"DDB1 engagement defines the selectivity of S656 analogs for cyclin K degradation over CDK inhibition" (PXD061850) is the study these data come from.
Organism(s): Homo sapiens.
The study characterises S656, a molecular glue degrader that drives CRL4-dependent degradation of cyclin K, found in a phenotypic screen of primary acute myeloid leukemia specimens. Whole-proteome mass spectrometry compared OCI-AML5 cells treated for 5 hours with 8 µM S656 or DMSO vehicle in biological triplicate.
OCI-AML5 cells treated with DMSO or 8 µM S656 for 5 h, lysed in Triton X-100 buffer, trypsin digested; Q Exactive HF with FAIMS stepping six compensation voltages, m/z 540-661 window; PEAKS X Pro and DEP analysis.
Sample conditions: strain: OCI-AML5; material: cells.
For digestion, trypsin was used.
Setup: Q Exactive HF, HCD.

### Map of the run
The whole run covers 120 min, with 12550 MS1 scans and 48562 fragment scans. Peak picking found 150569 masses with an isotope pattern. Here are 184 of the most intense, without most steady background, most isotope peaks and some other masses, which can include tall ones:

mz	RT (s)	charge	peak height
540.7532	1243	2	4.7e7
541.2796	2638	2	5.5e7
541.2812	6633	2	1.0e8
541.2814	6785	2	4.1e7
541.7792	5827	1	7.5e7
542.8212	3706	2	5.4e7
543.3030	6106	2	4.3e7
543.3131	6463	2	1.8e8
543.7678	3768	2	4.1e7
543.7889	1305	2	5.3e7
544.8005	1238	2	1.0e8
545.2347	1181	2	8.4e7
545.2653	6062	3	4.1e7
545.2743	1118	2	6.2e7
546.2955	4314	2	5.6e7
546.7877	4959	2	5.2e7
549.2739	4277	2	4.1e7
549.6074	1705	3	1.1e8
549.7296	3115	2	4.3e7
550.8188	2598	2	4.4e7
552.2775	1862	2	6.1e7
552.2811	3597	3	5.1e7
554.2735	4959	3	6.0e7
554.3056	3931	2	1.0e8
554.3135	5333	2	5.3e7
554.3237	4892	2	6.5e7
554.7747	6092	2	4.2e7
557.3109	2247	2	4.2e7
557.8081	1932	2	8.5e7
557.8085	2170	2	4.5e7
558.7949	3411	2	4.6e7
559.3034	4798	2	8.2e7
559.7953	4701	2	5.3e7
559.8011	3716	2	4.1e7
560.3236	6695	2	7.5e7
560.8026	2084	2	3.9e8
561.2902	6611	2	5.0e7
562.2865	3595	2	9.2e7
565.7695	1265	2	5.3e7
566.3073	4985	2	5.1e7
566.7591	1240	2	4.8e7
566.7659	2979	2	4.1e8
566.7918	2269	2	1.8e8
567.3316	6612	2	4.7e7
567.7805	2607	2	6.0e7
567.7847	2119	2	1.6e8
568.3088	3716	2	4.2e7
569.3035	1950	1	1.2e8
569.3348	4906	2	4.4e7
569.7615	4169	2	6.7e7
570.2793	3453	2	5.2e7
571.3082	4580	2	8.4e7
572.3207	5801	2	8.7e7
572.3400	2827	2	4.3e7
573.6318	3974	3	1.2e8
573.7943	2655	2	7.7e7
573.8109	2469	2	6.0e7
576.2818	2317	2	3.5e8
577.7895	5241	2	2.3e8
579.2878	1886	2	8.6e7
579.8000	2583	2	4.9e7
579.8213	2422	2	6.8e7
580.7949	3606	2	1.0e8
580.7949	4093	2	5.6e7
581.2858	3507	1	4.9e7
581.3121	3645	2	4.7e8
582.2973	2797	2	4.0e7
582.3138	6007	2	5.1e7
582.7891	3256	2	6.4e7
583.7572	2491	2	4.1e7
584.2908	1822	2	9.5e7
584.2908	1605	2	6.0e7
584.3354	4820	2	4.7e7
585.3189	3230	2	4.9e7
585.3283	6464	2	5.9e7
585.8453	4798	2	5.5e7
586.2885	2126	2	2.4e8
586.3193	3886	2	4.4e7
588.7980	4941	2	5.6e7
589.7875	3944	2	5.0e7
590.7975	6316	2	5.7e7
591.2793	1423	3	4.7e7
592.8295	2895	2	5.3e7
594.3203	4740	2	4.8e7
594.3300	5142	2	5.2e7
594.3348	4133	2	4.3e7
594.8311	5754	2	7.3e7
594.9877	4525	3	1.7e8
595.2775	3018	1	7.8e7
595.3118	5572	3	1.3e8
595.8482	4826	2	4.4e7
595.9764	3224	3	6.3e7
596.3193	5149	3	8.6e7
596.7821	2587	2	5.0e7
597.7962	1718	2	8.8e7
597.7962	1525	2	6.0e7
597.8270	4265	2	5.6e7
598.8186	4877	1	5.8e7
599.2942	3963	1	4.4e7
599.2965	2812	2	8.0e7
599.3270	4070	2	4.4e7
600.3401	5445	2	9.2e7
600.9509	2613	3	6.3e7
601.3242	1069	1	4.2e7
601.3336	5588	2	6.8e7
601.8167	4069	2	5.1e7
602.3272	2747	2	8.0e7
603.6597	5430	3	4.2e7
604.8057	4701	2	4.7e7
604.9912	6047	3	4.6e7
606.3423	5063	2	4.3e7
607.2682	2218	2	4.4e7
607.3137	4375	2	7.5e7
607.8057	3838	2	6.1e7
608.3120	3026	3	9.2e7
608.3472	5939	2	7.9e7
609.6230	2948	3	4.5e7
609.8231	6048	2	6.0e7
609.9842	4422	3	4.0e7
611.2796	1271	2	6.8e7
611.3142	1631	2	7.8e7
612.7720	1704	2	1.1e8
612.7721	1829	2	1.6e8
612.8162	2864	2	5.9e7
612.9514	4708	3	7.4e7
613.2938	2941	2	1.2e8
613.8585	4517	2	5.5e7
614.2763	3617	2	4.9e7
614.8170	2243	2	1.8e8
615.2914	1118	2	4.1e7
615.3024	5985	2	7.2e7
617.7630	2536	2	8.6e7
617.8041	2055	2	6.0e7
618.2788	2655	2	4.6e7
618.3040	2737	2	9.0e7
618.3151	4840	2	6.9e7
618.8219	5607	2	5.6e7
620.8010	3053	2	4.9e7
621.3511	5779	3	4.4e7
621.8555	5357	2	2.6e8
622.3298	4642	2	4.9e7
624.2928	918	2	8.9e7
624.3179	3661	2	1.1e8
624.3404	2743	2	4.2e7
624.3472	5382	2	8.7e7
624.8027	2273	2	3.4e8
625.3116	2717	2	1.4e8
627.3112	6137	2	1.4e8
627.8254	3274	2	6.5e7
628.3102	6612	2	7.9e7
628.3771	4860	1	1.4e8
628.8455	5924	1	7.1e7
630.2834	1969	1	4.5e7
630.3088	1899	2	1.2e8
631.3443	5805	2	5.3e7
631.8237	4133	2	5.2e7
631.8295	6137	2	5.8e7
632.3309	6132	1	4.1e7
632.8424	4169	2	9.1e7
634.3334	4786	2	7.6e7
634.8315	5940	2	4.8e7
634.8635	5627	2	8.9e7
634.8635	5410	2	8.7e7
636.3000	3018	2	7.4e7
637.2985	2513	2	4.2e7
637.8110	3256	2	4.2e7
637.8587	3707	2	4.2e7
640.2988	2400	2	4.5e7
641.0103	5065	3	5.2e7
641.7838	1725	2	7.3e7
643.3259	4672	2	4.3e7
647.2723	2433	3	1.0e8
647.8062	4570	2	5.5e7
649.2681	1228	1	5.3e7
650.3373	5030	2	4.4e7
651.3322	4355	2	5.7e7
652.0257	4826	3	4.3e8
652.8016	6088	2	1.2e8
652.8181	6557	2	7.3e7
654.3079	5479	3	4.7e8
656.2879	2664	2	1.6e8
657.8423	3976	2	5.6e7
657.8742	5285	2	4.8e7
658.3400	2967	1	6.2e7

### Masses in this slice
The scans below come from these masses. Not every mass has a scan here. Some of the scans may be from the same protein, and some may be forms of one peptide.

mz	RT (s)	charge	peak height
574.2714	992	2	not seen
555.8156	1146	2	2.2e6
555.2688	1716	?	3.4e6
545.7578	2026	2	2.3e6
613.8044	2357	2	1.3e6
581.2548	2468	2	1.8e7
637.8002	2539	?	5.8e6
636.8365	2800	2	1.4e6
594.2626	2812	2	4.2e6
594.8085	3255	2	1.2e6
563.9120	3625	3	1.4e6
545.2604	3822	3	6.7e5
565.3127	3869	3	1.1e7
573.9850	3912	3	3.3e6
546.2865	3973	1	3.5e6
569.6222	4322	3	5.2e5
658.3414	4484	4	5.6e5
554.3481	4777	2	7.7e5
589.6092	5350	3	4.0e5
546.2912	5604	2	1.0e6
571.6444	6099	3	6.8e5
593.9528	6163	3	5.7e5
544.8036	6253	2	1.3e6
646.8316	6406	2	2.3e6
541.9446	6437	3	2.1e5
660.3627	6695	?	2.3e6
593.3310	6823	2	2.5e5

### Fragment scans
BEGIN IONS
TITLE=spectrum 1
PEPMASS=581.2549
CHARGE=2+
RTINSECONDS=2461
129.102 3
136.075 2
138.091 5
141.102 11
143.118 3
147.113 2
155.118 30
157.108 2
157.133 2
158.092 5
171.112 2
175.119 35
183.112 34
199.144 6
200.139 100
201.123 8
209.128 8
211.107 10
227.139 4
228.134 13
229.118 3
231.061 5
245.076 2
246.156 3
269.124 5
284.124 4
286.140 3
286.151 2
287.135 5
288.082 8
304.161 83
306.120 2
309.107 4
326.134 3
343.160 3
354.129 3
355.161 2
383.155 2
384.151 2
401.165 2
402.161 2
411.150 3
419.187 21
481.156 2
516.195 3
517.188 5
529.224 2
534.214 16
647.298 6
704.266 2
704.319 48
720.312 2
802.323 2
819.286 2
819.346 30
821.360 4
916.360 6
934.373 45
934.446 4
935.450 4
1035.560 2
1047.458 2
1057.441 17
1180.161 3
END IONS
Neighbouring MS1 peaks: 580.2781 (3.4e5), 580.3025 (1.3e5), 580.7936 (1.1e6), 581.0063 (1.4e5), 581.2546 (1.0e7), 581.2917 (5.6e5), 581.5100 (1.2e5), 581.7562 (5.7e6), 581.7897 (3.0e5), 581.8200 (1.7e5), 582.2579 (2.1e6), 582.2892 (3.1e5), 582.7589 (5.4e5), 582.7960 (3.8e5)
Explained peaks:
175.119 → y1 +R
304.161 → y2 +E
419.187 → y3 +D
534.214 → y4 +D
647.298 → y5 +I
704.319 → y6 +G
819.346 → y7 +D
934.373 → y8 +D
1047.458 → y9 +L
228.134 → b2 +NL
343.160 → b3 +D
157.108 → y1-H2O
158.092 → y1-NH3
286.151 → y2-H2O
287.135 → y2-NH3
402.161 → y3-NH3
517.188 → y4-NH3
802.323 → y7-NH3
916.360 → y8-H2O
211.107 → b2-NH3
326.134 → b3-NH3
200.139 → a2
143.118 → internal-GI-CO
171.112 → internal-GI
201.123 → internal-LD-CO
229.118 → internal-LD
231.061 → internal-DD
245.076 → internal-DE
286.140 → internal-DGI
288.082 → internal-DDG
401.165 → internal-LDDG
Hits: {"NLDDGIDDER": "high"}

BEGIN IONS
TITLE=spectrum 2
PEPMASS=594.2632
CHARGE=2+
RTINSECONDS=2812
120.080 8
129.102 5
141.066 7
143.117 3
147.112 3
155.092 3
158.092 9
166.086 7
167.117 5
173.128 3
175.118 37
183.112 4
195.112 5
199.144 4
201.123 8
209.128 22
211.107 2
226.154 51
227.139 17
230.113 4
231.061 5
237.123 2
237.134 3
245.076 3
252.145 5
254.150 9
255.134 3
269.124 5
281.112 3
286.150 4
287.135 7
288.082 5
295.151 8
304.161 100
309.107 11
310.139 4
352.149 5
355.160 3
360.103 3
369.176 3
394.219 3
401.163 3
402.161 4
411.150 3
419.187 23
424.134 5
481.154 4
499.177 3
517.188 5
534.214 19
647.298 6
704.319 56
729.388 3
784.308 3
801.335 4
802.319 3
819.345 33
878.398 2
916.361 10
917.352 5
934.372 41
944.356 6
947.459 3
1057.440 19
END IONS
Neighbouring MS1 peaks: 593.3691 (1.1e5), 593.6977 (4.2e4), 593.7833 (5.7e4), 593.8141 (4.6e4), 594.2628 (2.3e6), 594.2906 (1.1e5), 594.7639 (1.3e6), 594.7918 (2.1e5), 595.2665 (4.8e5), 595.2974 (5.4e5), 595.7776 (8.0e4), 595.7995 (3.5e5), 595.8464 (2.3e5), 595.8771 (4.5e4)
Relative to scan 1, the neutral mass is about 26.02 Da heavier. Recurring here: scan 1's y1, y2, y3, y4, y5, y6, y7 and y8. Moved by the same mass: scan 1's b2 to 254.150, b3 to 369.176.
Explained peaks:
175.118 → y1 +R
304.161 → y2 +E
419.187 → y3 +D
534.214 → y4 +D
647.298 → y5 +I
704.319 → y6 +G
819.345 → y7 +D
934.372 → y8 +D
141.066 → b1 +[Delta:H(2)C(2)]-N
254.150 → b2 +L
369.176 → b3 +D
158.092 → y1-NH3
286.150 → y2-H2O
287.135 → y2-NH3
402.161 → y3-NH3
517.188 → y4-NH3
801.335 → y7-H2O
802.319 → y7-NH3
916.361 → y8-H2O
917.352 → y8-NH3
237.123 → b2-NH3
352.149 → b3-NH3
226.154 → a2
231.061 → internal-DD
245.076 → internal-DE
288.082 → internal-DDG
360.103 → internal-DDE
401.163 → internal-LDDG
Hits: {"[Delta:H(2)C(2)]-NLDDGIDDER": "fairly high"}

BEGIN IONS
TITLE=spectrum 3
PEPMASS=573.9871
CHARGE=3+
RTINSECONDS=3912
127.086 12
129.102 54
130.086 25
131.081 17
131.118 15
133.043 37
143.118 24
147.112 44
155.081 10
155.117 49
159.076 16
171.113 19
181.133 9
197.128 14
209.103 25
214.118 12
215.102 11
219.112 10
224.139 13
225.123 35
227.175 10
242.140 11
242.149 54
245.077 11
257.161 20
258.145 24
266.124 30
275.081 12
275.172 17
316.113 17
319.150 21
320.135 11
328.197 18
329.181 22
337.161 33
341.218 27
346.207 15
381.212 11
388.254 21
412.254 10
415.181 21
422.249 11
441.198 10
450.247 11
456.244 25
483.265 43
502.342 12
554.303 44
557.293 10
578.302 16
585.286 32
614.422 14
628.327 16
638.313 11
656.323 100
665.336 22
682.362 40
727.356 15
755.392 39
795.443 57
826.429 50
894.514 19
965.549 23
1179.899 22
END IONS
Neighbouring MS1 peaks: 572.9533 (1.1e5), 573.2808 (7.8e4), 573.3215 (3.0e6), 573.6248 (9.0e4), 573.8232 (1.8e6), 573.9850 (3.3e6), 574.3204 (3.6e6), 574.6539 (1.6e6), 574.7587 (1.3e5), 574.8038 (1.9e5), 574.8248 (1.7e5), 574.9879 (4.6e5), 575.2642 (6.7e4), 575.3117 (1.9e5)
Explained peaks:
147.112 → y1 +K
346.207 → y3 +QA
483.265 → y4 +H
554.303 → y5 +A
682.362 → y6 +Q
795.443 → y7 +L
894.514 → y8 +V
965.549 → y9 +A
242.149 → b2 +[Delta:H(2)C(2)]-SK
341.218 → b3 +V
171.113 → b3^2
456.244 → b4 +D
585.286 → b5 +E
656.323 → b6 +A
755.392 → b7 +V
826.429 → b8 +A
129.102 → y1-H2O
130.086 → y1-NH3
328.197 → y3-H2O
329.181 → y3-NH3
665.336 → y6-NH3
224.139 → b2-H2O
225.123 → b2-NH3
638.313 → b6-H2O
557.293 → a5
628.327 → a6
209.103 → internal-AH
215.102 → internal-VD
245.077 → internal-DE
266.124 → internal-HQ
316.113 → internal-DEA
337.161 → internal-QAH
412.254 → internal-AVLQ
415.181 → internal-VDEA
450.247 → internal-LQAH
Hits: {"[Delta:H(2)C(2)]-SKVDEAVAVLQAHQAK": "fairly high"}

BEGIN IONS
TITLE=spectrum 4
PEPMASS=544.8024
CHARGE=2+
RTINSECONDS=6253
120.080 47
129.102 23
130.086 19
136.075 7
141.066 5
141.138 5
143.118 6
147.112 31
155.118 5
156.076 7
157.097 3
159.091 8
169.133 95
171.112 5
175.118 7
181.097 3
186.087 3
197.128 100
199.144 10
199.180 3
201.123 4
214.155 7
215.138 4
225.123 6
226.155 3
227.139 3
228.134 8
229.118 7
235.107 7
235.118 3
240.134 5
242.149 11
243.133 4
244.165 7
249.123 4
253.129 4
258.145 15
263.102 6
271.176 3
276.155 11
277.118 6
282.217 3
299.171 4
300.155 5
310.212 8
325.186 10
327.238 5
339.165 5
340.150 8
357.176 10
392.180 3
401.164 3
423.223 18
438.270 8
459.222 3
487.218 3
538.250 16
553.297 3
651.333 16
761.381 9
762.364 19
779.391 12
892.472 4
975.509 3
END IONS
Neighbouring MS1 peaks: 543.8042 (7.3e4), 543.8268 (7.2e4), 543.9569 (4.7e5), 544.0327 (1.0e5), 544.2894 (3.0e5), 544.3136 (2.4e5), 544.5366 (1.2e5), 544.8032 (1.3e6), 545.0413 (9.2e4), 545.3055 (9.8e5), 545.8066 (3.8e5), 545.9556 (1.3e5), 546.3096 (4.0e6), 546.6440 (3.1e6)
Explained peaks:
147.112 → y1 +K
276.155 → y2 +E
423.223 → y3 +F
538.250 → y4 +D
651.333 → y5 +L
779.391 → y6 +Q
892.472 → y7 +I
197.128 → b2 +[Delta:H(2)C(2)]-LG
310.212 → b3 +I
438.270 → b4 +Q
129.102 → y1-H2O
130.086 → y1-NH3
258.145 → y2-H2O
761.381 → y6-H2O
762.364 → y6-NH3
169.133 → a2
282.217 → a3
143.118 → internal-GI-CO
171.112 → internal-GI
201.123 → internal-LD-CO
214.155 → internal-IQ-CO
229.118 → internal-LD
235.107 → internal-DF-CO
242.149 → internal-IQ
249.123 → internal-FE-CO
263.102 → internal-DF
277.118 → internal-FE
299.171 → internal-GIQ
357.176 → internal-QLD
120.080 → imm. F
Hits: {"[Delta:H(2)C(2)]-LGIQLDFEK": "fairly high"}

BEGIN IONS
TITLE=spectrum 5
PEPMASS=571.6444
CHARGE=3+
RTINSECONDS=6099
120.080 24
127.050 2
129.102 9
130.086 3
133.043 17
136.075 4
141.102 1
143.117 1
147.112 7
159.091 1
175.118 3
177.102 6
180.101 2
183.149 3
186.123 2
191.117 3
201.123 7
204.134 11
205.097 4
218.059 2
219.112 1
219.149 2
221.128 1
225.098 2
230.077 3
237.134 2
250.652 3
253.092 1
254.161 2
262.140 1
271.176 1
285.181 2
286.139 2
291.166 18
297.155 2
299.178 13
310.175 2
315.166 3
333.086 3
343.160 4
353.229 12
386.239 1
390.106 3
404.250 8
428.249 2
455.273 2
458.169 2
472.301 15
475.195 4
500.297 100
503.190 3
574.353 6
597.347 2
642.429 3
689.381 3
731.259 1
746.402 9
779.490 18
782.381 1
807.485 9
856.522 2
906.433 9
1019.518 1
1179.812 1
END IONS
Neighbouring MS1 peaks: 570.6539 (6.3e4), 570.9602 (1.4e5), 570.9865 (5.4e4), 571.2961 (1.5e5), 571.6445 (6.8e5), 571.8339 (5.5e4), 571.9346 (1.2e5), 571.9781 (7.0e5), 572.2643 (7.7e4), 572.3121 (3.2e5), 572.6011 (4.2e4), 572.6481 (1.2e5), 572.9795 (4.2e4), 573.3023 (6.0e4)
Explained peaks:
147.112 → y1 +K
204.134 → y2 +G
291.166 → y3 +S
404.250 → y4 +L
574.353 → y6 +GL
689.381 → y7 +D
746.402 → y8 +G
906.433 → y9 +C[Carbamidomethyl]
1019.518 → y10 +L
254.161 → b2 +RP
353.229 → b3 +V
500.297 → b4 +F
250.652 → b4^2
597.347 → b5 +P
299.178 → b5^2
807.485 → b7 +PL
129.102 → y1-H2O
130.086 → y1-NH3
186.123 → y2-H2O
386.239 → y4-H2O
237.134 → b2-NH3
472.301 → a4
779.490 → a7
201.123 → internal-LS
218.059 → internal-C[Carbamidomethyl]G
230.077 → internal-GDG
286.139 → internal-DGL
333.086 → internal-C[Carbamidomethyl]GD
343.160 → internal-GDGL
390.106 → internal-C[Carbamidomethyl]GDG
120.080 → imm. F
133.043 → imm. C(cam)
Hits: {"RPVFPPLC[Carbamidomethyl]GDGLLSGK": "high"}

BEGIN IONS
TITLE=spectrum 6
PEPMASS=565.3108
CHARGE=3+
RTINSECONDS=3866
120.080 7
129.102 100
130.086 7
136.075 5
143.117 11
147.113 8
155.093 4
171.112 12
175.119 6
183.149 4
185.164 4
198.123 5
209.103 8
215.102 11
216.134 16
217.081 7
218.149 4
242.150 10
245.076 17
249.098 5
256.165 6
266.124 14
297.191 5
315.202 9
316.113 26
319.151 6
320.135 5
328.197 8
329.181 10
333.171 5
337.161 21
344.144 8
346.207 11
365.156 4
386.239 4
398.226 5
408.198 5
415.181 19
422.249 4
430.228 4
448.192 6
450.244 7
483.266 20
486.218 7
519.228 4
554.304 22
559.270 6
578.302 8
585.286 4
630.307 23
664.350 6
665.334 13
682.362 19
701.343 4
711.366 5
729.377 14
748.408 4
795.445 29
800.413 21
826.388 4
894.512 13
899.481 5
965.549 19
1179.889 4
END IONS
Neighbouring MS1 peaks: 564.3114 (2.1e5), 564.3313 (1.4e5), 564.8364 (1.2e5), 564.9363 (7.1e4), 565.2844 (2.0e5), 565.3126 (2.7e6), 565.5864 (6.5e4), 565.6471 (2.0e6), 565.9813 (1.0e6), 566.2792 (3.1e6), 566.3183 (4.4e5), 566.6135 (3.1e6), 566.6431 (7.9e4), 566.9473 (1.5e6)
Relative to scan 3, this peptide measures about 26.03 Da lighter. Shared peaks include scan 3's y1, y3, y4, y5, y6, y7, y8 and y9. Moved by the same mass: scan 3's b5 to 559.270, b6 to 630.307, b7 to 729.377, b8 to 800.413.
Explained peaks:
147.113 → y1 +K
218.149 → y2 +A
346.207 → y3 +Q
483.266 → y4 +H
554.304 → y5 +A
682.362 → y6 +Q
795.445 → y7 +L
398.226 → y7^2
894.512 → y8 +V
965.549 → y9 +A
216.134 → b2 +SK
315.202 → b3 +V
430.228 → b4 +D
559.270 → b5 +E
630.307 → b6 +A
729.377 → b7 +V
800.413 → b8 +A
899.481 → b9 +V
450.244 → b9^2
129.102 → y1-H2O
130.086 → y1-NH3
328.197 → y3-H2O
329.181 → y3-NH3
665.334 → y6-NH3
333.171 → y6-NH3^2
198.123 → b2-H2O
297.191 → b3-H2O
711.366 → b7-H2O
143.117 → internal-AV-CO
171.112 → internal-AV
209.103 → internal-AH
215.102 → internal-VD
217.081 → internal-DE-CO
242.150 → internal-LQ
245.076 → internal-DE
266.124 → internal-HQ
316.113 → internal-DEA
337.161 → internal-QAH
344.144 → internal-VDE
408.198 → internal-AHQA
415.181 → internal-VDEA
Hits: {"SKVDEAVAVLQAHQAK": "high"}

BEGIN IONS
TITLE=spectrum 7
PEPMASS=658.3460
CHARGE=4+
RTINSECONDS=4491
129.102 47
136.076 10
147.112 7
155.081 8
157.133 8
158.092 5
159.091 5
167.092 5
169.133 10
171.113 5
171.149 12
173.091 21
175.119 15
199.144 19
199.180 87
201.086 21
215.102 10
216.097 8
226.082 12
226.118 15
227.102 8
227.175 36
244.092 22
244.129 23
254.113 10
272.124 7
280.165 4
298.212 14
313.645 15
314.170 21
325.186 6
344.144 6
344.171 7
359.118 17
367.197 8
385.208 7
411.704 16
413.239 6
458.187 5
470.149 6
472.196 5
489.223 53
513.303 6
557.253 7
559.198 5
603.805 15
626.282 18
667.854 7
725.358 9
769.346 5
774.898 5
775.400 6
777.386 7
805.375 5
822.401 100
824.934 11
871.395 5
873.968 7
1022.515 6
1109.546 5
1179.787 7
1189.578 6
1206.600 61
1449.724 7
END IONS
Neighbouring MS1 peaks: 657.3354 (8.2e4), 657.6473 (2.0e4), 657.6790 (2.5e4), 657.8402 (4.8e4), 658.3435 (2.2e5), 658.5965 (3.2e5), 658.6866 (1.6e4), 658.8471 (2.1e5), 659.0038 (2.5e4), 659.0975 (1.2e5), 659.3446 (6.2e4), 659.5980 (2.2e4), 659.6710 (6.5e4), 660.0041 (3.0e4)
Explained peaks:
175.119 → y1 +R
489.223 → y4 +PC[Carbamidomethyl]G
626.282 → y5 +H
313.645 → y5^2
822.401 → y7 +PV
411.704 → y7^2
1022.515 → y9 +SI
1109.546 → y10 +S
1206.600 → y11 +P
603.805 → y11^2
667.854 → y12^2 +K
1449.724 → y13 +D
774.898 → y14^2 +V
873.968 → y16^2 +VV
227.175 → b2 +LL
298.212 → b3 +A
158.092 → y1-NH3
472.196 → y4-NH3
805.375 → y7-NH3
1189.578 → y11-NH3
199.180 → a2
171.149 → internal-VV-CO
173.091 → internal-AE-CO
199.144 → internal-VV
201.086 → internal-AE
215.102 → internal-DV
216.097 → internal-EN-CO
226.082 → internal-EN-H2O
244.092 → internal-EN
244.129 → internal-DK
254.113 → internal-PSS-H2O
272.124 → internal-PSS
314.170 → internal-LAE
344.144 → internal-EDV
359.118 → internal-NED
385.208 → internal-PSSI
413.239 → internal-DVVV
458.187 → internal-NEDV
775.400 → y14^2 iso1
Hits: {"LLAENEDVVVVDKPSSIPVHPC[Carbamidomethyl]GR": "high"}

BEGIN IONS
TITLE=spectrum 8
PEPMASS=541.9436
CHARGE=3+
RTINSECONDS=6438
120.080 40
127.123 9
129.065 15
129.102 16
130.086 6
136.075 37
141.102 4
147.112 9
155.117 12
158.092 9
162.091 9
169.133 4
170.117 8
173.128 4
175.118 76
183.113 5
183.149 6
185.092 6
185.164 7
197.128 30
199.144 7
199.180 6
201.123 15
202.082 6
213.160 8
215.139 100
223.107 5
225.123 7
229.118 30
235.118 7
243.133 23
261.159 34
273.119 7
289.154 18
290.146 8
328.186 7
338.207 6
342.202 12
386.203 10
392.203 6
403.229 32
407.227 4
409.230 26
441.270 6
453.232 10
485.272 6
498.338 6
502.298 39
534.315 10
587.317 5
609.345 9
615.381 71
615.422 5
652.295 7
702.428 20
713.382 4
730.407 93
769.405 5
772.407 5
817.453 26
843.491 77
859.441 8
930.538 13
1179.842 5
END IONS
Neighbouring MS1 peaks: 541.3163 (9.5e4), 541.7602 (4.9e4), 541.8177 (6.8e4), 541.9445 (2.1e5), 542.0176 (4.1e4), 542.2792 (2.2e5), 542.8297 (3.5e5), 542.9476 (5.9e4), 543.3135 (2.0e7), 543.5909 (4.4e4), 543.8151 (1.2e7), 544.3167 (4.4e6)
Explained peaks:
175.118 → y1 +R
409.230 → y3 +PH
609.345 → y5 +SI
772.407 → y6 +Y
859.441 → y7 +S
289.154 → b2 +[Delta:H(2)C(2)]-YV
652.295 → b5 +FTD
158.092 → y1-NH3
392.203 → y3-NH3
162.091 → a1
261.159 → a2
120.080 → imm. F
136.075 → imm. Y
Hits: {"[Delta:H(2)C(2)]-YVFTDISYSIPHR": "medium"}

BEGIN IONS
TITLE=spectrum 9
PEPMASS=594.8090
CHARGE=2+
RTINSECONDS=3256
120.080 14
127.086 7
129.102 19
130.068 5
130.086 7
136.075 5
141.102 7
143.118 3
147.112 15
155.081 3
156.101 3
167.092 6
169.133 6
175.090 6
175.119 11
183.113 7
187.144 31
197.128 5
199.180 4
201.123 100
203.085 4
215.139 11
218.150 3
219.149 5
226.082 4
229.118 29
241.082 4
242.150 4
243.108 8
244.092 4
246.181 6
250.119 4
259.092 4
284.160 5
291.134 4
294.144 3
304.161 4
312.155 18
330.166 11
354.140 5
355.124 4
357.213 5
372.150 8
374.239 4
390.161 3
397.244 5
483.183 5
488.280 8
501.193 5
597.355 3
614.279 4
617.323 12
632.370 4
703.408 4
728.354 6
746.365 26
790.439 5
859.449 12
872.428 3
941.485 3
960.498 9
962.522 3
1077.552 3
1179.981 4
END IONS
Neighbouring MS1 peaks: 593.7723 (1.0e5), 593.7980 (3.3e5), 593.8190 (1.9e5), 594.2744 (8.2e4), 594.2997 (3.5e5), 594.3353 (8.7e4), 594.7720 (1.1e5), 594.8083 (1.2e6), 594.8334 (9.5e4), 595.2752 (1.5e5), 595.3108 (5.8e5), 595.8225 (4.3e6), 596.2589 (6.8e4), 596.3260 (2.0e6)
Explained peaks:
147.112 → y1 +K
246.181 → y2 +V
374.239 → y3 +Q
488.280 → y4 +N
617.323 → y5 +E
746.365 → y6 +E
859.449 → y7 +L
960.498 → y8 +T
229.118 → b2 +DL
330.166 → b3 +T
129.102 → y1-H2O
130.086 → y1-NH3
357.213 → y3-NH3
728.354 → y6-H2O
312.155 → b3-H2O
201.123 → a2
187.144 → internal-LT-CO
197.128 → internal-LT-H2O
215.139 → internal-LT
226.082 → internal-EN-H2O
241.082 → internal-EE-H2O
243.108 → internal-NQ
244.092 → internal-EN
259.092 → internal-EE
354.140 → internal-ENQ-H2O
372.150 → internal-ENQ
501.193 → internal-EENQ
Hits: {"DLTLEENQVK": "high"}

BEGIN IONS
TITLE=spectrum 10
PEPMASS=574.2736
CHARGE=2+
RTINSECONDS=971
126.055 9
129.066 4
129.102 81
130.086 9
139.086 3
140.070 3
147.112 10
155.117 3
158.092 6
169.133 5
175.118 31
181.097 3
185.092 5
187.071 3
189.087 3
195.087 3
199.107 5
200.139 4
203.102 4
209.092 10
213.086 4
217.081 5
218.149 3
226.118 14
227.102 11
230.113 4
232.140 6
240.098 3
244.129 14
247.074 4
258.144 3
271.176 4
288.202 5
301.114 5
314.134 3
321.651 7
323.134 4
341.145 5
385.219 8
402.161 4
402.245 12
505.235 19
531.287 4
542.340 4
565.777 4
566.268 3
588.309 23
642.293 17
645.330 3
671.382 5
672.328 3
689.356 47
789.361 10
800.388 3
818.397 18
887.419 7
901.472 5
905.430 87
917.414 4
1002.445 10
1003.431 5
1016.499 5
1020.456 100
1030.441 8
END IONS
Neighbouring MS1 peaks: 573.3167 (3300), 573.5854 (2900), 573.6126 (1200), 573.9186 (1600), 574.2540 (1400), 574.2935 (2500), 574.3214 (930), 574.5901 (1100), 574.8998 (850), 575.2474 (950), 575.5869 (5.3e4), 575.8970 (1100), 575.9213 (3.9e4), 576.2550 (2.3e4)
Explained peaks:
147.112 → y1 +K
218.149 → y2 +A
542.340 → y5 +ARP
671.382 → y6 +E
901.472 → y8 +TE
1016.499 → y9 +D
247.074 → b2 +MD
129.102 → y1-H2O
130.086 → y1-NH3
200.139 → y2-H2O
Hits: {"MDTEEARPAK": "medium"}
Probably co-isolated: KDSETGENIR, charge 2, m/z 574.78; its peaks: y1 175.118, b2 244.129, y2 288.202, y3 402.245, y4 531.287, y5 588.309, y6 689.356, y7 818.397, y8 905.430, y9 1020.456

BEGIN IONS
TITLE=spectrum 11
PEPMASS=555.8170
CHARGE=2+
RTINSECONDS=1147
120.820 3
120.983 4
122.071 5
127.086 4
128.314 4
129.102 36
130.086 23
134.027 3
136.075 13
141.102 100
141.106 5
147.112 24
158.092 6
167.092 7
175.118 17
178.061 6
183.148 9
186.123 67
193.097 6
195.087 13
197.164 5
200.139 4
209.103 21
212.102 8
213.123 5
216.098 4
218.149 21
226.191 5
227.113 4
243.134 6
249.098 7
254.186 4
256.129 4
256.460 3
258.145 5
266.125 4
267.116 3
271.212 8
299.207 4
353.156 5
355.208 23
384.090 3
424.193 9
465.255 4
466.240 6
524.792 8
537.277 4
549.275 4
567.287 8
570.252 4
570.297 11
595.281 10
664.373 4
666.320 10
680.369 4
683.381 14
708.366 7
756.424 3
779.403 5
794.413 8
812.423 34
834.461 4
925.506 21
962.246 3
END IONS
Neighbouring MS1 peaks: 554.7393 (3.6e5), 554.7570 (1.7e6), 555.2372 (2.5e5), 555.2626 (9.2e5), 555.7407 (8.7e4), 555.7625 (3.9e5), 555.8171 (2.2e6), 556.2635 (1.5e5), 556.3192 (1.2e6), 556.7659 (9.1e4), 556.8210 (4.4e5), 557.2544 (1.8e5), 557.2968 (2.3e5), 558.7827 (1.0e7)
Explained peaks:
147.112 → y1 +K
218.149 → y2 +A
355.208 → y3 +H
570.297 → y5 +SQ
683.381 → y6 +I
812.423 → y7 +E
925.506 → y8 +I
186.123 → b1 +[Carbamidomethyl]-K
299.207 → b2 +I
756.424 → b6
129.102 → y1-H2O
130.086 → y1-NH3
200.139 → y2-H2O
465.255 → y4-H2O
466.240 → y4-NH3
794.413 → y7-H2O
271.212 → a2
353.156 → internal-SQH
424.193 → internal-SQHA
Hits: {"[Carbamidomethyl]-KIEISQHAK": "medium", "K[Carbamidomethyl]IEISQHAK": "very low"}
The doubt is over which residue is modified.

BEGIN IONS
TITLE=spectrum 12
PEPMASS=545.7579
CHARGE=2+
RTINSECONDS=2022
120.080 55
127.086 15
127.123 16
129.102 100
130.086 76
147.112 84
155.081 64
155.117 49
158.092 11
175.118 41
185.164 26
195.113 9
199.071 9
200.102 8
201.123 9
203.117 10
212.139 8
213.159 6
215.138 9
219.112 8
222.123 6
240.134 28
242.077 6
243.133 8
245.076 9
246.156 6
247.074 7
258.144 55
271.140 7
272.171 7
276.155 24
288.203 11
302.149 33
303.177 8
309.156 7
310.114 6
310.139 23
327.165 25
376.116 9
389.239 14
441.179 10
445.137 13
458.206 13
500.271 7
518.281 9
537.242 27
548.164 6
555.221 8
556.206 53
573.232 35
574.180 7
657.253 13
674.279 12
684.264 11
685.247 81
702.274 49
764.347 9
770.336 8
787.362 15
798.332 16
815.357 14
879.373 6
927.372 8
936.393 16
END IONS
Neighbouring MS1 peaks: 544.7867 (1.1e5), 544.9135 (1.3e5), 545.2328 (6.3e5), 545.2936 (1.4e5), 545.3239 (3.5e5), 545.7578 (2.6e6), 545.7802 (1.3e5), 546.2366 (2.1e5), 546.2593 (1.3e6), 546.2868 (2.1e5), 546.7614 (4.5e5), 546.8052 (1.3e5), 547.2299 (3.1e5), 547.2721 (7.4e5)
Explained peaks:
147.112 → y1 +K
276.155 → y2 +E
389.239 → y3 +L
518.281 → y4 +E
764.347 → y6 +MD
879.373 → y7 +D
936.393 → y8 +G
155.117 → b1 +[Delta:H(2)C(2)]-K
212.139 → b2 +G
327.165 → b3 +D
458.206 → b4 +M
573.232 → b5 +D
702.274 → b6 +E
815.357 → b7 +L
129.102 → y1-H2O
130.086 → y1-NH3
258.144 → y2-H2O
500.271 → y4-H2O
195.113 → b2-NH3
309.156 → b3-H2O
310.139 → b3-NH3
441.179 → b4-NH3
555.221 → b5-H2O
556.206 → b5-NH3
684.264 → b6-H2O
685.247 → b6-NH3
798.332 → b7-NH3
927.372 → b8-NH3
127.123 → a1
674.279 → a6
787.362 → a7
537.242 → parent-NH3^2
215.138 → internal-EL-CO
243.133 → internal-EL
245.076 → internal-DE
247.074 → internal-DM
376.116 → internal-MDE
Hits: {"[Delta:H(2)C(2)]-KGDMDELEK": "fairly high"}

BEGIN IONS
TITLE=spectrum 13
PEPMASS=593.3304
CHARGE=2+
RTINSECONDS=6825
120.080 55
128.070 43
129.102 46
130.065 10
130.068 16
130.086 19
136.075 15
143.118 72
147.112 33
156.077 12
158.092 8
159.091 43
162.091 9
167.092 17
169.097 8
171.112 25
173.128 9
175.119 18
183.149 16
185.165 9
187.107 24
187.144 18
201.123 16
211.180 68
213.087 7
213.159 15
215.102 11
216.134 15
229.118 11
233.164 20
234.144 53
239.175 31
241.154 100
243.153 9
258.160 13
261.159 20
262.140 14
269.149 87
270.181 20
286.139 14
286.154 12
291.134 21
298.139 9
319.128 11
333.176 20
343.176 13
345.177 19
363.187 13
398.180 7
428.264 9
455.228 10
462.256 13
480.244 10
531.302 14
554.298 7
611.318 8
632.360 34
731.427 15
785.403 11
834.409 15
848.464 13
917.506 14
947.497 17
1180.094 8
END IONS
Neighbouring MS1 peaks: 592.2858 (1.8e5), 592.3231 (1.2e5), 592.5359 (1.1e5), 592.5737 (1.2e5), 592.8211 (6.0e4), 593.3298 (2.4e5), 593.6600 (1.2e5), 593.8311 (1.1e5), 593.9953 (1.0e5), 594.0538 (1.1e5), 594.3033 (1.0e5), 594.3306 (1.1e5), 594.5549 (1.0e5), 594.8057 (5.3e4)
Explained peaks:
147.112 → y1 +K
234.144 → y2 +S
363.187 → y3 +E
462.256 → y4 +V
632.360 → y6 +GL
731.427 → y7 +V
917.506 → y8 +W
269.149 → b2 +[Delta:H(2)C(2)]-LE
455.228 → b3 +W
554.298 → b4 +V
611.318 → b5 +G
129.102 → y1-H2O
130.086 → y1-NH3
216.134 → y2-H2O
345.177 → y3-H2O
241.154 → a2
270.181 → internal-VGL
343.176 → internal-WVG
159.091 → imm. W
Hits: {"[Delta:H(2)C(2)]-LEWVGLVESK": "fairly high"}

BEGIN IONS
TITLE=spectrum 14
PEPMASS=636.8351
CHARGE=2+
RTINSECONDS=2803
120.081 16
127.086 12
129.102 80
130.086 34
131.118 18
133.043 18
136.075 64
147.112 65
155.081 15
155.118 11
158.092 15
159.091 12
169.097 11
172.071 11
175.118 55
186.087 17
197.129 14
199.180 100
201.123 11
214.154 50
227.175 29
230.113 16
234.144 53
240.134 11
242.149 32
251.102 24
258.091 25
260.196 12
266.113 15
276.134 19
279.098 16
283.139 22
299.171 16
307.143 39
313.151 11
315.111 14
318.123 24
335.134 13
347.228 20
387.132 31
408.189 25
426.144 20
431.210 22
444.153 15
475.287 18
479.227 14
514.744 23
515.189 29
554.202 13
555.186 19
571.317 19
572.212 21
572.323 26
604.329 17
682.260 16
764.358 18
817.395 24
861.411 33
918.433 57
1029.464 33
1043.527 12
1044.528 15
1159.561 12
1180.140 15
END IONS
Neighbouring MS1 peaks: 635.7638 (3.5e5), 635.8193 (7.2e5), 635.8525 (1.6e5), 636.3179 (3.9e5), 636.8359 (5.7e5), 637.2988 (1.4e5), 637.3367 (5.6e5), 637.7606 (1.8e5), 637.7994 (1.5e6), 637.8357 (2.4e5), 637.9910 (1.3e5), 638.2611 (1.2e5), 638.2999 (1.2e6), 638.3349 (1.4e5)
Explained peaks:
147.112 → y1 +K
234.144 → y2 +S
347.228 → y3 +I
475.287 → y4 +Q
604.329 → y5 +E
764.358 → y6 +C[Carbamidomethyl]
861.411 → y7 +P
431.210 → y7^2
918.433 → y8 +G
227.175 → b2 +IL
129.102 → y1-H2O
130.086 → y1-NH3
1029.464 → y9-NH3
514.744 → y9-H2O^2
199.180 → a2
283.139 → internal-QGP
299.171 → internal-LQG
315.111 → internal-GPC[Carbamidomethyl]
387.132 → internal-PC[Carbamidomethyl]E
444.153 → internal-GPC[Carbamidomethyl]E
515.189 → internal-PC[Carbamidomethyl]EQ
133.043 → imm. C(cam)
Hits: {"ILQGPC[Carbamidomethyl]EQISK": "high"}

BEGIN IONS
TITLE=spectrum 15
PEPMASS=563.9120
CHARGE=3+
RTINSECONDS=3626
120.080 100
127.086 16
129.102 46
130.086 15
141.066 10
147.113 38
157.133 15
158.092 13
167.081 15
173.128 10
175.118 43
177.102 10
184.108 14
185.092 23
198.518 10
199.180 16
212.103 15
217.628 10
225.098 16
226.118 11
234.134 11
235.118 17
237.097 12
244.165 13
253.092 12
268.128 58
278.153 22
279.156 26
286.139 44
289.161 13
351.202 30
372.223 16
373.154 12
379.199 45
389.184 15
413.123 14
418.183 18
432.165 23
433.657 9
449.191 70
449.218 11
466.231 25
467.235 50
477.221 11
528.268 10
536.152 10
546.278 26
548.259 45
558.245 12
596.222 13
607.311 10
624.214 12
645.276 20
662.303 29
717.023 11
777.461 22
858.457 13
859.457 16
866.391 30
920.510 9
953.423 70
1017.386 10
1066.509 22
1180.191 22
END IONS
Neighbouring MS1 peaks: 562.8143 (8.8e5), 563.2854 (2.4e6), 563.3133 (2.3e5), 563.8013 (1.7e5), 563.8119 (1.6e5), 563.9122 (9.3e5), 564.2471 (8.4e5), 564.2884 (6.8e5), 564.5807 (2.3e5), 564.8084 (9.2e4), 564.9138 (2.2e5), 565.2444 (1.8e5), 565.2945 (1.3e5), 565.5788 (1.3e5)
Explained peaks:
175.118 → y1 +R
289.161 → y2 +N
449.191 → y3 +C[Carbamidomethyl]
225.098 → y3^2
548.259 → y4 +V
662.303 → y5 +N
866.391 → y7 +GF
953.423 → y8 +S
477.221 → y8^2
1066.509 → y9 +L
141.066 → b1 +[Delta:H(2)C(2)]-N
212.103 → b2 +A
624.214 → b5 +C[Carbamidomethyl]DH
158.092 → y1-NH3
432.165 → y3-NH3
645.276 → y5-NH3
184.108 → a2
596.222 → a5
413.123 → internal-C[Carbamidomethyl]DH
120.080 → imm. F
Hits: {"[Delta:H(2)C(2)]-NAC[Carbamidomethyl]DHLSGFNVC[Carbamidomethyl]NR": "fairly high"}

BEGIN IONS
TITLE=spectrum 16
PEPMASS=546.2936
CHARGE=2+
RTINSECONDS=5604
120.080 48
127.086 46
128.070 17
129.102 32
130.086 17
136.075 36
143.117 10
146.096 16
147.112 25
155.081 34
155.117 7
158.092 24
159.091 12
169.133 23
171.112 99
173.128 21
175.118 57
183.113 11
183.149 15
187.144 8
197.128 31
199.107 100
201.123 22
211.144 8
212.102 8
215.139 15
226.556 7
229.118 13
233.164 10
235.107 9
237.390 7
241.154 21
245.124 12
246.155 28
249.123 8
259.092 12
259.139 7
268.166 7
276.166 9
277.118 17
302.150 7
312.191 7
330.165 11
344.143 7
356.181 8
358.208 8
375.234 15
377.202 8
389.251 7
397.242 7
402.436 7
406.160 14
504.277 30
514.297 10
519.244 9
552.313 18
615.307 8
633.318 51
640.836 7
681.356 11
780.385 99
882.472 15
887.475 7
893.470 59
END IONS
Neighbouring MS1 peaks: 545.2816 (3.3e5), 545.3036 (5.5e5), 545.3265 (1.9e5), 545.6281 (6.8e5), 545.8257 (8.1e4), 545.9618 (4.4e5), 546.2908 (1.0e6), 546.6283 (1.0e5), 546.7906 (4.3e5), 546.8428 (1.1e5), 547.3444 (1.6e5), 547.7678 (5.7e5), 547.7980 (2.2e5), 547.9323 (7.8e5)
Explained peaks:
175.118 → y1 +R
375.234 → y3 +IS
504.277 → y4 +E
633.318 → y5 +E
780.385 → y6 +F
893.470 → y7 +L
128.070 → b1 +[Delta:H(2)C(2)]-T
199.107 → b2 +A
312.191 → b3 +L
158.092 → y1-NH3
245.124 → y2-NH3
358.208 → y3-NH3
615.307 → y5-H2O
171.112 → a2
173.128 → internal-IS-CO
183.113 → internal-IS-H2O
201.123 → internal-IS
249.123 → internal-FE-CO
259.092 → internal-EE
277.118 → internal-FE
330.165 → internal-EIS
406.160 → internal-FEE
519.244 → internal-LFEE
120.080 → imm. F
Hits: {"[Delta:H(2)C(2)]-TALFEEISR": "fairly high"}

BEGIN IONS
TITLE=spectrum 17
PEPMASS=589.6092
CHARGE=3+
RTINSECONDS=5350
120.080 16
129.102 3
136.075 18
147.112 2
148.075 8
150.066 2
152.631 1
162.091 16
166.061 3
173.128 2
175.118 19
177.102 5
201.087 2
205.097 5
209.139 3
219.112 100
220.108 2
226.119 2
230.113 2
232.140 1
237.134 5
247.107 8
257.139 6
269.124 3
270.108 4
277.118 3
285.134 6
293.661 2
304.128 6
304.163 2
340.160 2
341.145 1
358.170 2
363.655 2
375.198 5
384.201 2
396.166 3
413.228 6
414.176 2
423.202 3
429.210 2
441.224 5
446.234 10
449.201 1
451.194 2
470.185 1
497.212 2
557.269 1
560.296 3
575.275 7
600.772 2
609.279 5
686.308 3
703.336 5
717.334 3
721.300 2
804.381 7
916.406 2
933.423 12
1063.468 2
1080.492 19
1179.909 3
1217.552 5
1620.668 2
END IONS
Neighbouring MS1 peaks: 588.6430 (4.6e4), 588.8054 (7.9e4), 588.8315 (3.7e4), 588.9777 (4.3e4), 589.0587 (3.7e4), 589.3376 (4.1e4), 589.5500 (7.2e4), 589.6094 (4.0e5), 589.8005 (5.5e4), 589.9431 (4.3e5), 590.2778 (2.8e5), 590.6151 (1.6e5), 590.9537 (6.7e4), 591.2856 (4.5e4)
Explained peaks:
175.118 → y1 +R
304.163 → y2 +E
375.198 → y3 +A
446.234 → y4 +A
575.275 → y5 +E
703.336 → y6 +Q
804.381 → y7 +T
933.423 → y8 +E
1080.492 → y9 +F
1217.552 → y10 +H
609.279 → y10^2
247.107 → b2 +[Delta:H(2)C(2)]-GY
304.128 → b3 +G
451.194 → b4 +F
358.170 → y3-NH3
429.210 → y4-NH3
557.269 → y5-H2O
686.308 → y6-NH3
916.406 → y8-NH3
1063.468 → y9-NH3
600.772 → y10-NH3^2
219.112 → a2
423.202 → a4
177.102 → internal-GF-CO
201.087 → internal-EA
205.097 → internal-GF
209.139 → internal-VH-CO
230.113 → internal-TQ
237.134 → internal-VH
257.139 → internal-HF-CO
277.118 → internal-FE
285.134 → internal-HF
384.201 → internal-FVH
396.166 → internal-HFE-H2O
414.176 → internal-HFE
441.224 → internal-GFVH
120.080 → imm. F
136.075 → imm. Y
Hits: {"[Delta:H(2)C(2)]-GYGFVHFETQEAAER": "fairly high"}

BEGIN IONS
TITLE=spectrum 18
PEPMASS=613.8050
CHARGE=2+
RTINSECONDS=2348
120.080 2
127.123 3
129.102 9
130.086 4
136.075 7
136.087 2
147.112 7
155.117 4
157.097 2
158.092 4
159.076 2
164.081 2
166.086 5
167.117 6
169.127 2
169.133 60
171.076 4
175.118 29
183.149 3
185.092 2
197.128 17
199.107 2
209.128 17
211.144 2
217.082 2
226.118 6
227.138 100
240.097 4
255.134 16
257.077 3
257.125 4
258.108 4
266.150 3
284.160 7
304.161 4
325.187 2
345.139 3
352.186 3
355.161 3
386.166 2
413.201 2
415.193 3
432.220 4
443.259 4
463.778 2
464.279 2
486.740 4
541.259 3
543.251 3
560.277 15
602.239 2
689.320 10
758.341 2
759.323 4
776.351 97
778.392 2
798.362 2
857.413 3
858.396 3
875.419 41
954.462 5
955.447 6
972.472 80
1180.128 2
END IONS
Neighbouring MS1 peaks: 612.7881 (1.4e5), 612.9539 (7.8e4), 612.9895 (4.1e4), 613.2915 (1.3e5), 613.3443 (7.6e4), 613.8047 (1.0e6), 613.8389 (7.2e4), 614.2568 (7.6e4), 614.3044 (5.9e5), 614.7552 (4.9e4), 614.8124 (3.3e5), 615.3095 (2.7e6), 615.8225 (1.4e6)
Explained peaks:
175.118 → y1 +R
304.161 → y2 +E
432.220 → y3 +Q
560.277 → y4 +Q
689.320 → y5 +E
776.351 → y6 +S
875.419 → y7 +V
972.472 → y8 +P
486.740 → y8^2
255.134 → b2 +[Delta:H(2)C(2)]-DL
352.186 → b3 +P
158.092 → y1-NH3
415.193 → y3-NH3
543.251 → y4-NH3
758.341 → y6-H2O
759.323 → y6-NH3
857.413 → y7-H2O
858.396 → y7-NH3
954.462 → y8-H2O
955.447 → y8-NH3
227.138 → a2
169.133 → internal-PV-CO
183.149 → internal-LP-CO
197.128 → internal-PV
211.144 → internal-LP
217.082 → internal-SE
240.097 → internal-EQ-H2O
257.125 → internal-QQ
258.108 → internal-EQ
266.150 → internal-PVS-H2O
284.160 → internal-PVS
345.139 → internal-SEQ
386.166 → internal-EQQ
413.201 → internal-PVSE
541.259 → internal-PVSEQ
Hits: {"[Delta:H(2)C(2)]-DLPVSEQQER": "fairly high"}

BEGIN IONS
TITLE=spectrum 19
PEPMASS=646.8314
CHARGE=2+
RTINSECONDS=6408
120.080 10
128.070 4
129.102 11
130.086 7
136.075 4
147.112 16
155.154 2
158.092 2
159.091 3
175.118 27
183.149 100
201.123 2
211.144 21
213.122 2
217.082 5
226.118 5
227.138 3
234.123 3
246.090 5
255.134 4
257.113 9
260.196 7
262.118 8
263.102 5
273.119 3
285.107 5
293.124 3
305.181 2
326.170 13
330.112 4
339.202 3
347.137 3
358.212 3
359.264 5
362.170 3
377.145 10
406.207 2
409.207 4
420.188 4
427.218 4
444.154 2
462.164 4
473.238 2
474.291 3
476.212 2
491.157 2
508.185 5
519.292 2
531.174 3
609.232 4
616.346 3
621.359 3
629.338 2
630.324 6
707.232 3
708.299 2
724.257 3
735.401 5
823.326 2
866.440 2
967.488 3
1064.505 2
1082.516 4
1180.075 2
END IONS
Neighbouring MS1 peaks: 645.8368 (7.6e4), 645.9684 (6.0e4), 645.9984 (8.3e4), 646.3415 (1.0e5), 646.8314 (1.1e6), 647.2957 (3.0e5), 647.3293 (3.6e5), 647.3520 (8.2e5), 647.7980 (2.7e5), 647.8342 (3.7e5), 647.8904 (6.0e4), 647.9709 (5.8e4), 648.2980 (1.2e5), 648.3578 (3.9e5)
Explained peaks:
147.112 → y1 +K
260.196 → y2 +I
359.264 → y3 +V
474.291 → y4 +D
621.359 → y5 +F
735.401 → y6 +N
866.440 → y7 +M
967.488 → y8 +T
1082.516 → y9 +D
211.144 → b2 +[Delta:H(2)C(2)]-AL
326.170 → b3 +D
427.218 → b4 +T
129.102 → y1-H2O
130.086 → y1-NH3
1064.505 → y9-H2O
409.207 → b4-H2O
183.149 → a2
217.082 → internal-DT
234.123 → internal-NF-CO
246.090 → internal-MN
262.118 → internal-NF
263.102 → internal-FD
347.137 → internal-TMN
362.170 → internal-FDV
377.145 → internal-NFD
462.164 → internal-DTMN
476.212 → internal-NFDV
508.185 → internal-MNFD
120.080 → imm. F
Hits: {"[Delta:H(2)C(2)]-ALDTMNFDVIK": "medium"}

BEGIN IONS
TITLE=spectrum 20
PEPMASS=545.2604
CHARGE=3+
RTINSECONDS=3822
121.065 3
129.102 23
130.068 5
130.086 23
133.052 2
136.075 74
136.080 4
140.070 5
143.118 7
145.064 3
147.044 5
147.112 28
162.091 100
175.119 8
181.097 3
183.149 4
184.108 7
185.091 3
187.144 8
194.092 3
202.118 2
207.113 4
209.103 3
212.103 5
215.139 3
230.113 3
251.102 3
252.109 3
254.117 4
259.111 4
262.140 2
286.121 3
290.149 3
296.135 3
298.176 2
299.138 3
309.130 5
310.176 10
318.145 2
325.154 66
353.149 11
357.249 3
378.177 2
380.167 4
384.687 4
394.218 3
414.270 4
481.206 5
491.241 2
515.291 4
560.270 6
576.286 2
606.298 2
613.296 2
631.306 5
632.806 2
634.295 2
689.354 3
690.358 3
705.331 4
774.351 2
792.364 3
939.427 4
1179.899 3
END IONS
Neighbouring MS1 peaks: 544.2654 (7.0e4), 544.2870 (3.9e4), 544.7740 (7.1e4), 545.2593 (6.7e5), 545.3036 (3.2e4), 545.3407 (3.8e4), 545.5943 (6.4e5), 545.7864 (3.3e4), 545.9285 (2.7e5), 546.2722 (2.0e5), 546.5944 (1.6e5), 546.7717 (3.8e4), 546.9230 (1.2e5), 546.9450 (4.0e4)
Explained peaks:
147.112 → y1 +K
310.176 → y2 +Y
560.270 → y4 +SY
631.306 → y5 +A
384.687 → y6^2 +H
939.427 → y8 +GN
353.149 → b2 +[Delta:H(2)C(2)]-YY
481.206 → b3 +Q
129.102 → y1-H2O
130.086 → y1-NH3
613.296 → y5-H2O
632.806 → y11-NH3^2
162.091 → a1
325.154 → a2
187.144 → internal-TI-CO
202.118 → internal-QT-CO
209.103 → internal-HA
212.103 → internal-QT-H2O
215.139 → internal-TI
230.113 → internal-QT
251.102 → internal-SY
252.109 → internal-NH
296.135 → internal-HAS
309.130 → internal-GNH
380.167 → internal-GNHA
136.075 → imm. Y
Hits: {"[Delta:H(2)C(2)]-YYQTIGNHASYYK": "fairly high"}

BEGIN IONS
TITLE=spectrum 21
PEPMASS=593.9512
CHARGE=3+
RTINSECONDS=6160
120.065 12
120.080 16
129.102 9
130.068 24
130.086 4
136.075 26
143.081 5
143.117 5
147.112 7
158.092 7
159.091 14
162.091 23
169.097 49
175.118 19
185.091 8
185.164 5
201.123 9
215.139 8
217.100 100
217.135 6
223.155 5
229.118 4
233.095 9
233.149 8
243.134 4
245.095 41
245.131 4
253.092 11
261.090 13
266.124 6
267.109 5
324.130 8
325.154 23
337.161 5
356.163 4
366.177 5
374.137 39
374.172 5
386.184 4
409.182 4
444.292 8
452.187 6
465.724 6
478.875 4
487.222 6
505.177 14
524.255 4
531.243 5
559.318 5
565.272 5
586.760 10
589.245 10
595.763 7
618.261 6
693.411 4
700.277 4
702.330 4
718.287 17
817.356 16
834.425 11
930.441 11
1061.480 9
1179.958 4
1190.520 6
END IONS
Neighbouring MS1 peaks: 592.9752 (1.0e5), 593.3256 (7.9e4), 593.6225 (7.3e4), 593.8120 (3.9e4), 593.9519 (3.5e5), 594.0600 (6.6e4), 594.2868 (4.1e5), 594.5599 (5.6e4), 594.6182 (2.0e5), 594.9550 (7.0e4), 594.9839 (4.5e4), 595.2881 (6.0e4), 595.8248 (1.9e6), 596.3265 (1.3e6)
Explained peaks:
120.065 → y1 +T
233.149 → y2 +L
245.095 → b2 +[Delta:H(2)C(2)]-SM
374.137 → b3 +E
505.177 → b4 +M
618.261 → b5 +L
215.139 → y2-H2O
217.100 → a2
324.130 → internal-AHD
337.161 → internal-HQA
356.163 → internal-EML-H2O
366.177 → internal-VEH
374.172 → internal-EML
452.187 → internal-QAHD
Hits: {"[Delta:H(2)C(2)]-SMEMLVEHQAHDILT": "low"}

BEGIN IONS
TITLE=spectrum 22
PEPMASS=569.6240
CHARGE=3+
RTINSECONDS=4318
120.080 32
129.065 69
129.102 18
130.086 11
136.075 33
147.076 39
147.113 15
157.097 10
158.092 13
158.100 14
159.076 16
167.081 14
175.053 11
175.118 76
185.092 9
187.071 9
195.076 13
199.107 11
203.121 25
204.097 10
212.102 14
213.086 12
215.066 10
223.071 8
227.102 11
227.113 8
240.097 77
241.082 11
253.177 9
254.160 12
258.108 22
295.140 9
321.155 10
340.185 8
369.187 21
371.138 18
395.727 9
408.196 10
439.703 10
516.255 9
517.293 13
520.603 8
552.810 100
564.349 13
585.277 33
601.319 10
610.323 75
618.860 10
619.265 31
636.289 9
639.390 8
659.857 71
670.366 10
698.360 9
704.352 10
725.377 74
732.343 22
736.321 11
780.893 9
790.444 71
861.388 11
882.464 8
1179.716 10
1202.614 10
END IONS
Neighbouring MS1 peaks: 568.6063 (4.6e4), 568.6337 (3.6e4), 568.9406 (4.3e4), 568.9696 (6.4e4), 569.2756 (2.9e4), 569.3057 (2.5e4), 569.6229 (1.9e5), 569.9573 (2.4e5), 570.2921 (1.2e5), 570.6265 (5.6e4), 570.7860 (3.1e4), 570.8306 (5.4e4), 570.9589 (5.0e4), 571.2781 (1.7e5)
Explained peaks:
175.118 → y1 +R
564.349 → y4 +LLY
790.444 → y6 +PE
395.727 → y6^2
517.293 → y8^2 +SR
552.810 → y9^2 +A
610.323 → y10^2 +D
659.857 → y11^2 +V
725.377 → y12^2 +M
258.108 → b2 +EQ
158.092 → y1-NH3
321.155 → y2-NH3
1202.614 → y10-NH3
601.319 → y10-H2O^2
780.893 → y13-NH3^2
240.097 → b2-H2O
241.082 → b2-NH3
371.138 → b3-H2O
159.076 → internal-AS
187.071 → internal-DA
199.107 → internal-PE-CO
227.102 → internal-PE
254.160 → internal-RP
340.185 → internal-PEL
136.075 → imm. Y
Hits: {"EQMVDASRPELLYR": "high"}

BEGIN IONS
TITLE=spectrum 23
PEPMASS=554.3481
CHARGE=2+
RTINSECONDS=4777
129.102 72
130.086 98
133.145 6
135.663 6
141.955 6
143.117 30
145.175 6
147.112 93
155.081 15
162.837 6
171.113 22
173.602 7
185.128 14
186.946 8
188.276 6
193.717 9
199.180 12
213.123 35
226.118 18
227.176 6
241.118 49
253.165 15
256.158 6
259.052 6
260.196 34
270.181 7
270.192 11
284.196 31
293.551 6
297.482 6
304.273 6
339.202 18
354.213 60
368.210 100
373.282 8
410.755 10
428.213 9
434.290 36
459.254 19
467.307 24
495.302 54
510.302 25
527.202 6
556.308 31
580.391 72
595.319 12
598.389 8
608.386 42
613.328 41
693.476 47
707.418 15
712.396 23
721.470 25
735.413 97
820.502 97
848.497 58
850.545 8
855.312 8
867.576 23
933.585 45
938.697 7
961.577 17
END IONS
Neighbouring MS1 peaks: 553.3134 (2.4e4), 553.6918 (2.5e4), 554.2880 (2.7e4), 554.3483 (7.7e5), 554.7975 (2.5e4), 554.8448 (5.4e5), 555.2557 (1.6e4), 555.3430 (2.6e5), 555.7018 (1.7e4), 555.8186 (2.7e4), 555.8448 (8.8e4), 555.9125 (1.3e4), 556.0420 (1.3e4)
Explained peaks:
147.112 → y1 +K
260.196 → y2 +L
373.282 → y3 +L
598.389 → y5 +PQ
867.576 → y7 +IR
434.290 → y7^2
241.118 → b2 +[Delta:H(2)C(2)]-VD
510.302 → b4 +IR
735.413 → b6 +PQ
368.210 → b6^2
848.497 → b7 +L
961.577 → b8 +L
129.102 → y1-H2O
130.086 → y1-NH3
850.545 → y7-NH3
213.123 → a2
707.418 → a6
820.502 → a7
933.585 → a8
199.180 → internal-LL-CO
226.118 → internal-PQ
227.176 → internal-LL
270.192 → internal-IR
339.202 → internal-PQL
495.302 → internal-IRPQ
Hits: {"[Delta:H(2)C(2)]-VDIRPQLLK": "medium"}

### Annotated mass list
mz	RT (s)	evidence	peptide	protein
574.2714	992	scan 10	MDTEEARPAK (uncertain)	PNO1, if the peptide is right
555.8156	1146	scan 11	[Carbamidomethyl]-KIEISQHAK (site uncertain)	RPL37A
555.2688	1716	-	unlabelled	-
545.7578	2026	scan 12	[Delta:H(2)C(2)]-KGDMDELEK	SMC1A
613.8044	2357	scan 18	[Delta:H(2)C(2)]-DLPVSEQQER	PSMD13
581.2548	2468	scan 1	NLDDGIDDER	PABPC1 (or a close relative)
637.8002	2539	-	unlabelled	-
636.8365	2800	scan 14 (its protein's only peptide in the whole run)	ILQGPC[Carbamidomethyl]EQISK	RASSF2 (rests on one peptide)
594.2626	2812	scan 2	[Delta:H(2)C(2)]-NLDDGIDDER	PABPC1 (or a close relative)
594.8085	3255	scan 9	DLTLEENQVK	SMC1A
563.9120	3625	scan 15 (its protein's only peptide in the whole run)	[Delta:H(2)C(2)]-NAC[Carbamidomethyl]DHLSGFNVC[Carbamidomethyl]NR	SF3B6 (rests on one peptide)
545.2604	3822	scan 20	[Delta:H(2)C(2)]-YYQTIGNHASYYK	PSMD13
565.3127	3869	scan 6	SKVDEAVAVLQAHQAK	PABPC1 (or a close relative)
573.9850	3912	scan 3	[Delta:H(2)C(2)]-SKVDEAVAVLQAHQAK	PABPC1 (or a close relative)
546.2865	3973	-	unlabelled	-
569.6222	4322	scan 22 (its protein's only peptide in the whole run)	EQMVDASRPELLYR	MGAT1 (rests on one peptide)
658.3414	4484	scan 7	LLAENEDVVVVDKPSSIPVHPC[Carbamidomethyl]GR	RPUSD2
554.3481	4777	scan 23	[Delta:H(2)C(2)]-VDIRPQLLK (uncertain)	HP1BP3, if the peptide is right
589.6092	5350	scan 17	[Delta:H(2)C(2)]-GYGFVHFETQEAAER	PABPC1
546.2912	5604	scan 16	[Delta:H(2)C(2)]-TALFEEISR	SMC1A
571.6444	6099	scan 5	RPVFPPLC[Carbamidomethyl]GDGLLSGK	PNO1
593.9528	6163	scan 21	[Delta:H(2)C(2)]-SMEMLVEHQAHDILT (only a guess)	PSMD13, if the peptide is right
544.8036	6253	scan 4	[Delta:H(2)C(2)]-LGIQLDFEK	SMC1A
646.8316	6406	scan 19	[Delta:H(2)C(2)]-ALDTMNFDVIK (uncertain)	PABPC1 (or a close relative), if the peptide is right
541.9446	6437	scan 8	[Delta:H(2)C(2)]-YVFTDISYSIPHR (uncertain)	MRPS22, if the peptide is right
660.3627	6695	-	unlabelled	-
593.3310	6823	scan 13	[Delta:H(2)C(2)]-LEWVGLVESK	PAPOLA (or a close relative)

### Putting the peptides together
- Scans 1, 2, 3, 6 and 17: 3 peptides of Polyadenylate-binding protein 1 (PABPC1, P11940). These scans cover residues 139-153, 300-309 and 605-620 of its 636 residues. 2 of the peptides could also come from a close relative. Scan 19 may belong here too.
- Scans 4, 9, 12 and 16: 4 peptides of Structural maintenance of chromosomes protein 1A (SMC1A, Q14683). These scans cover residues 152-160, 330-338, 364-373 and 817-825 of its 1233 residues.
- Scans 18 and 20: 2 peptides of 26S proteasome non-ATPase regulatory subunit 13 (PSMD13, Q9UNM6). These scans cover residues 162-174 and 187-196 of its 376 residues. Scan 21 may belong here too.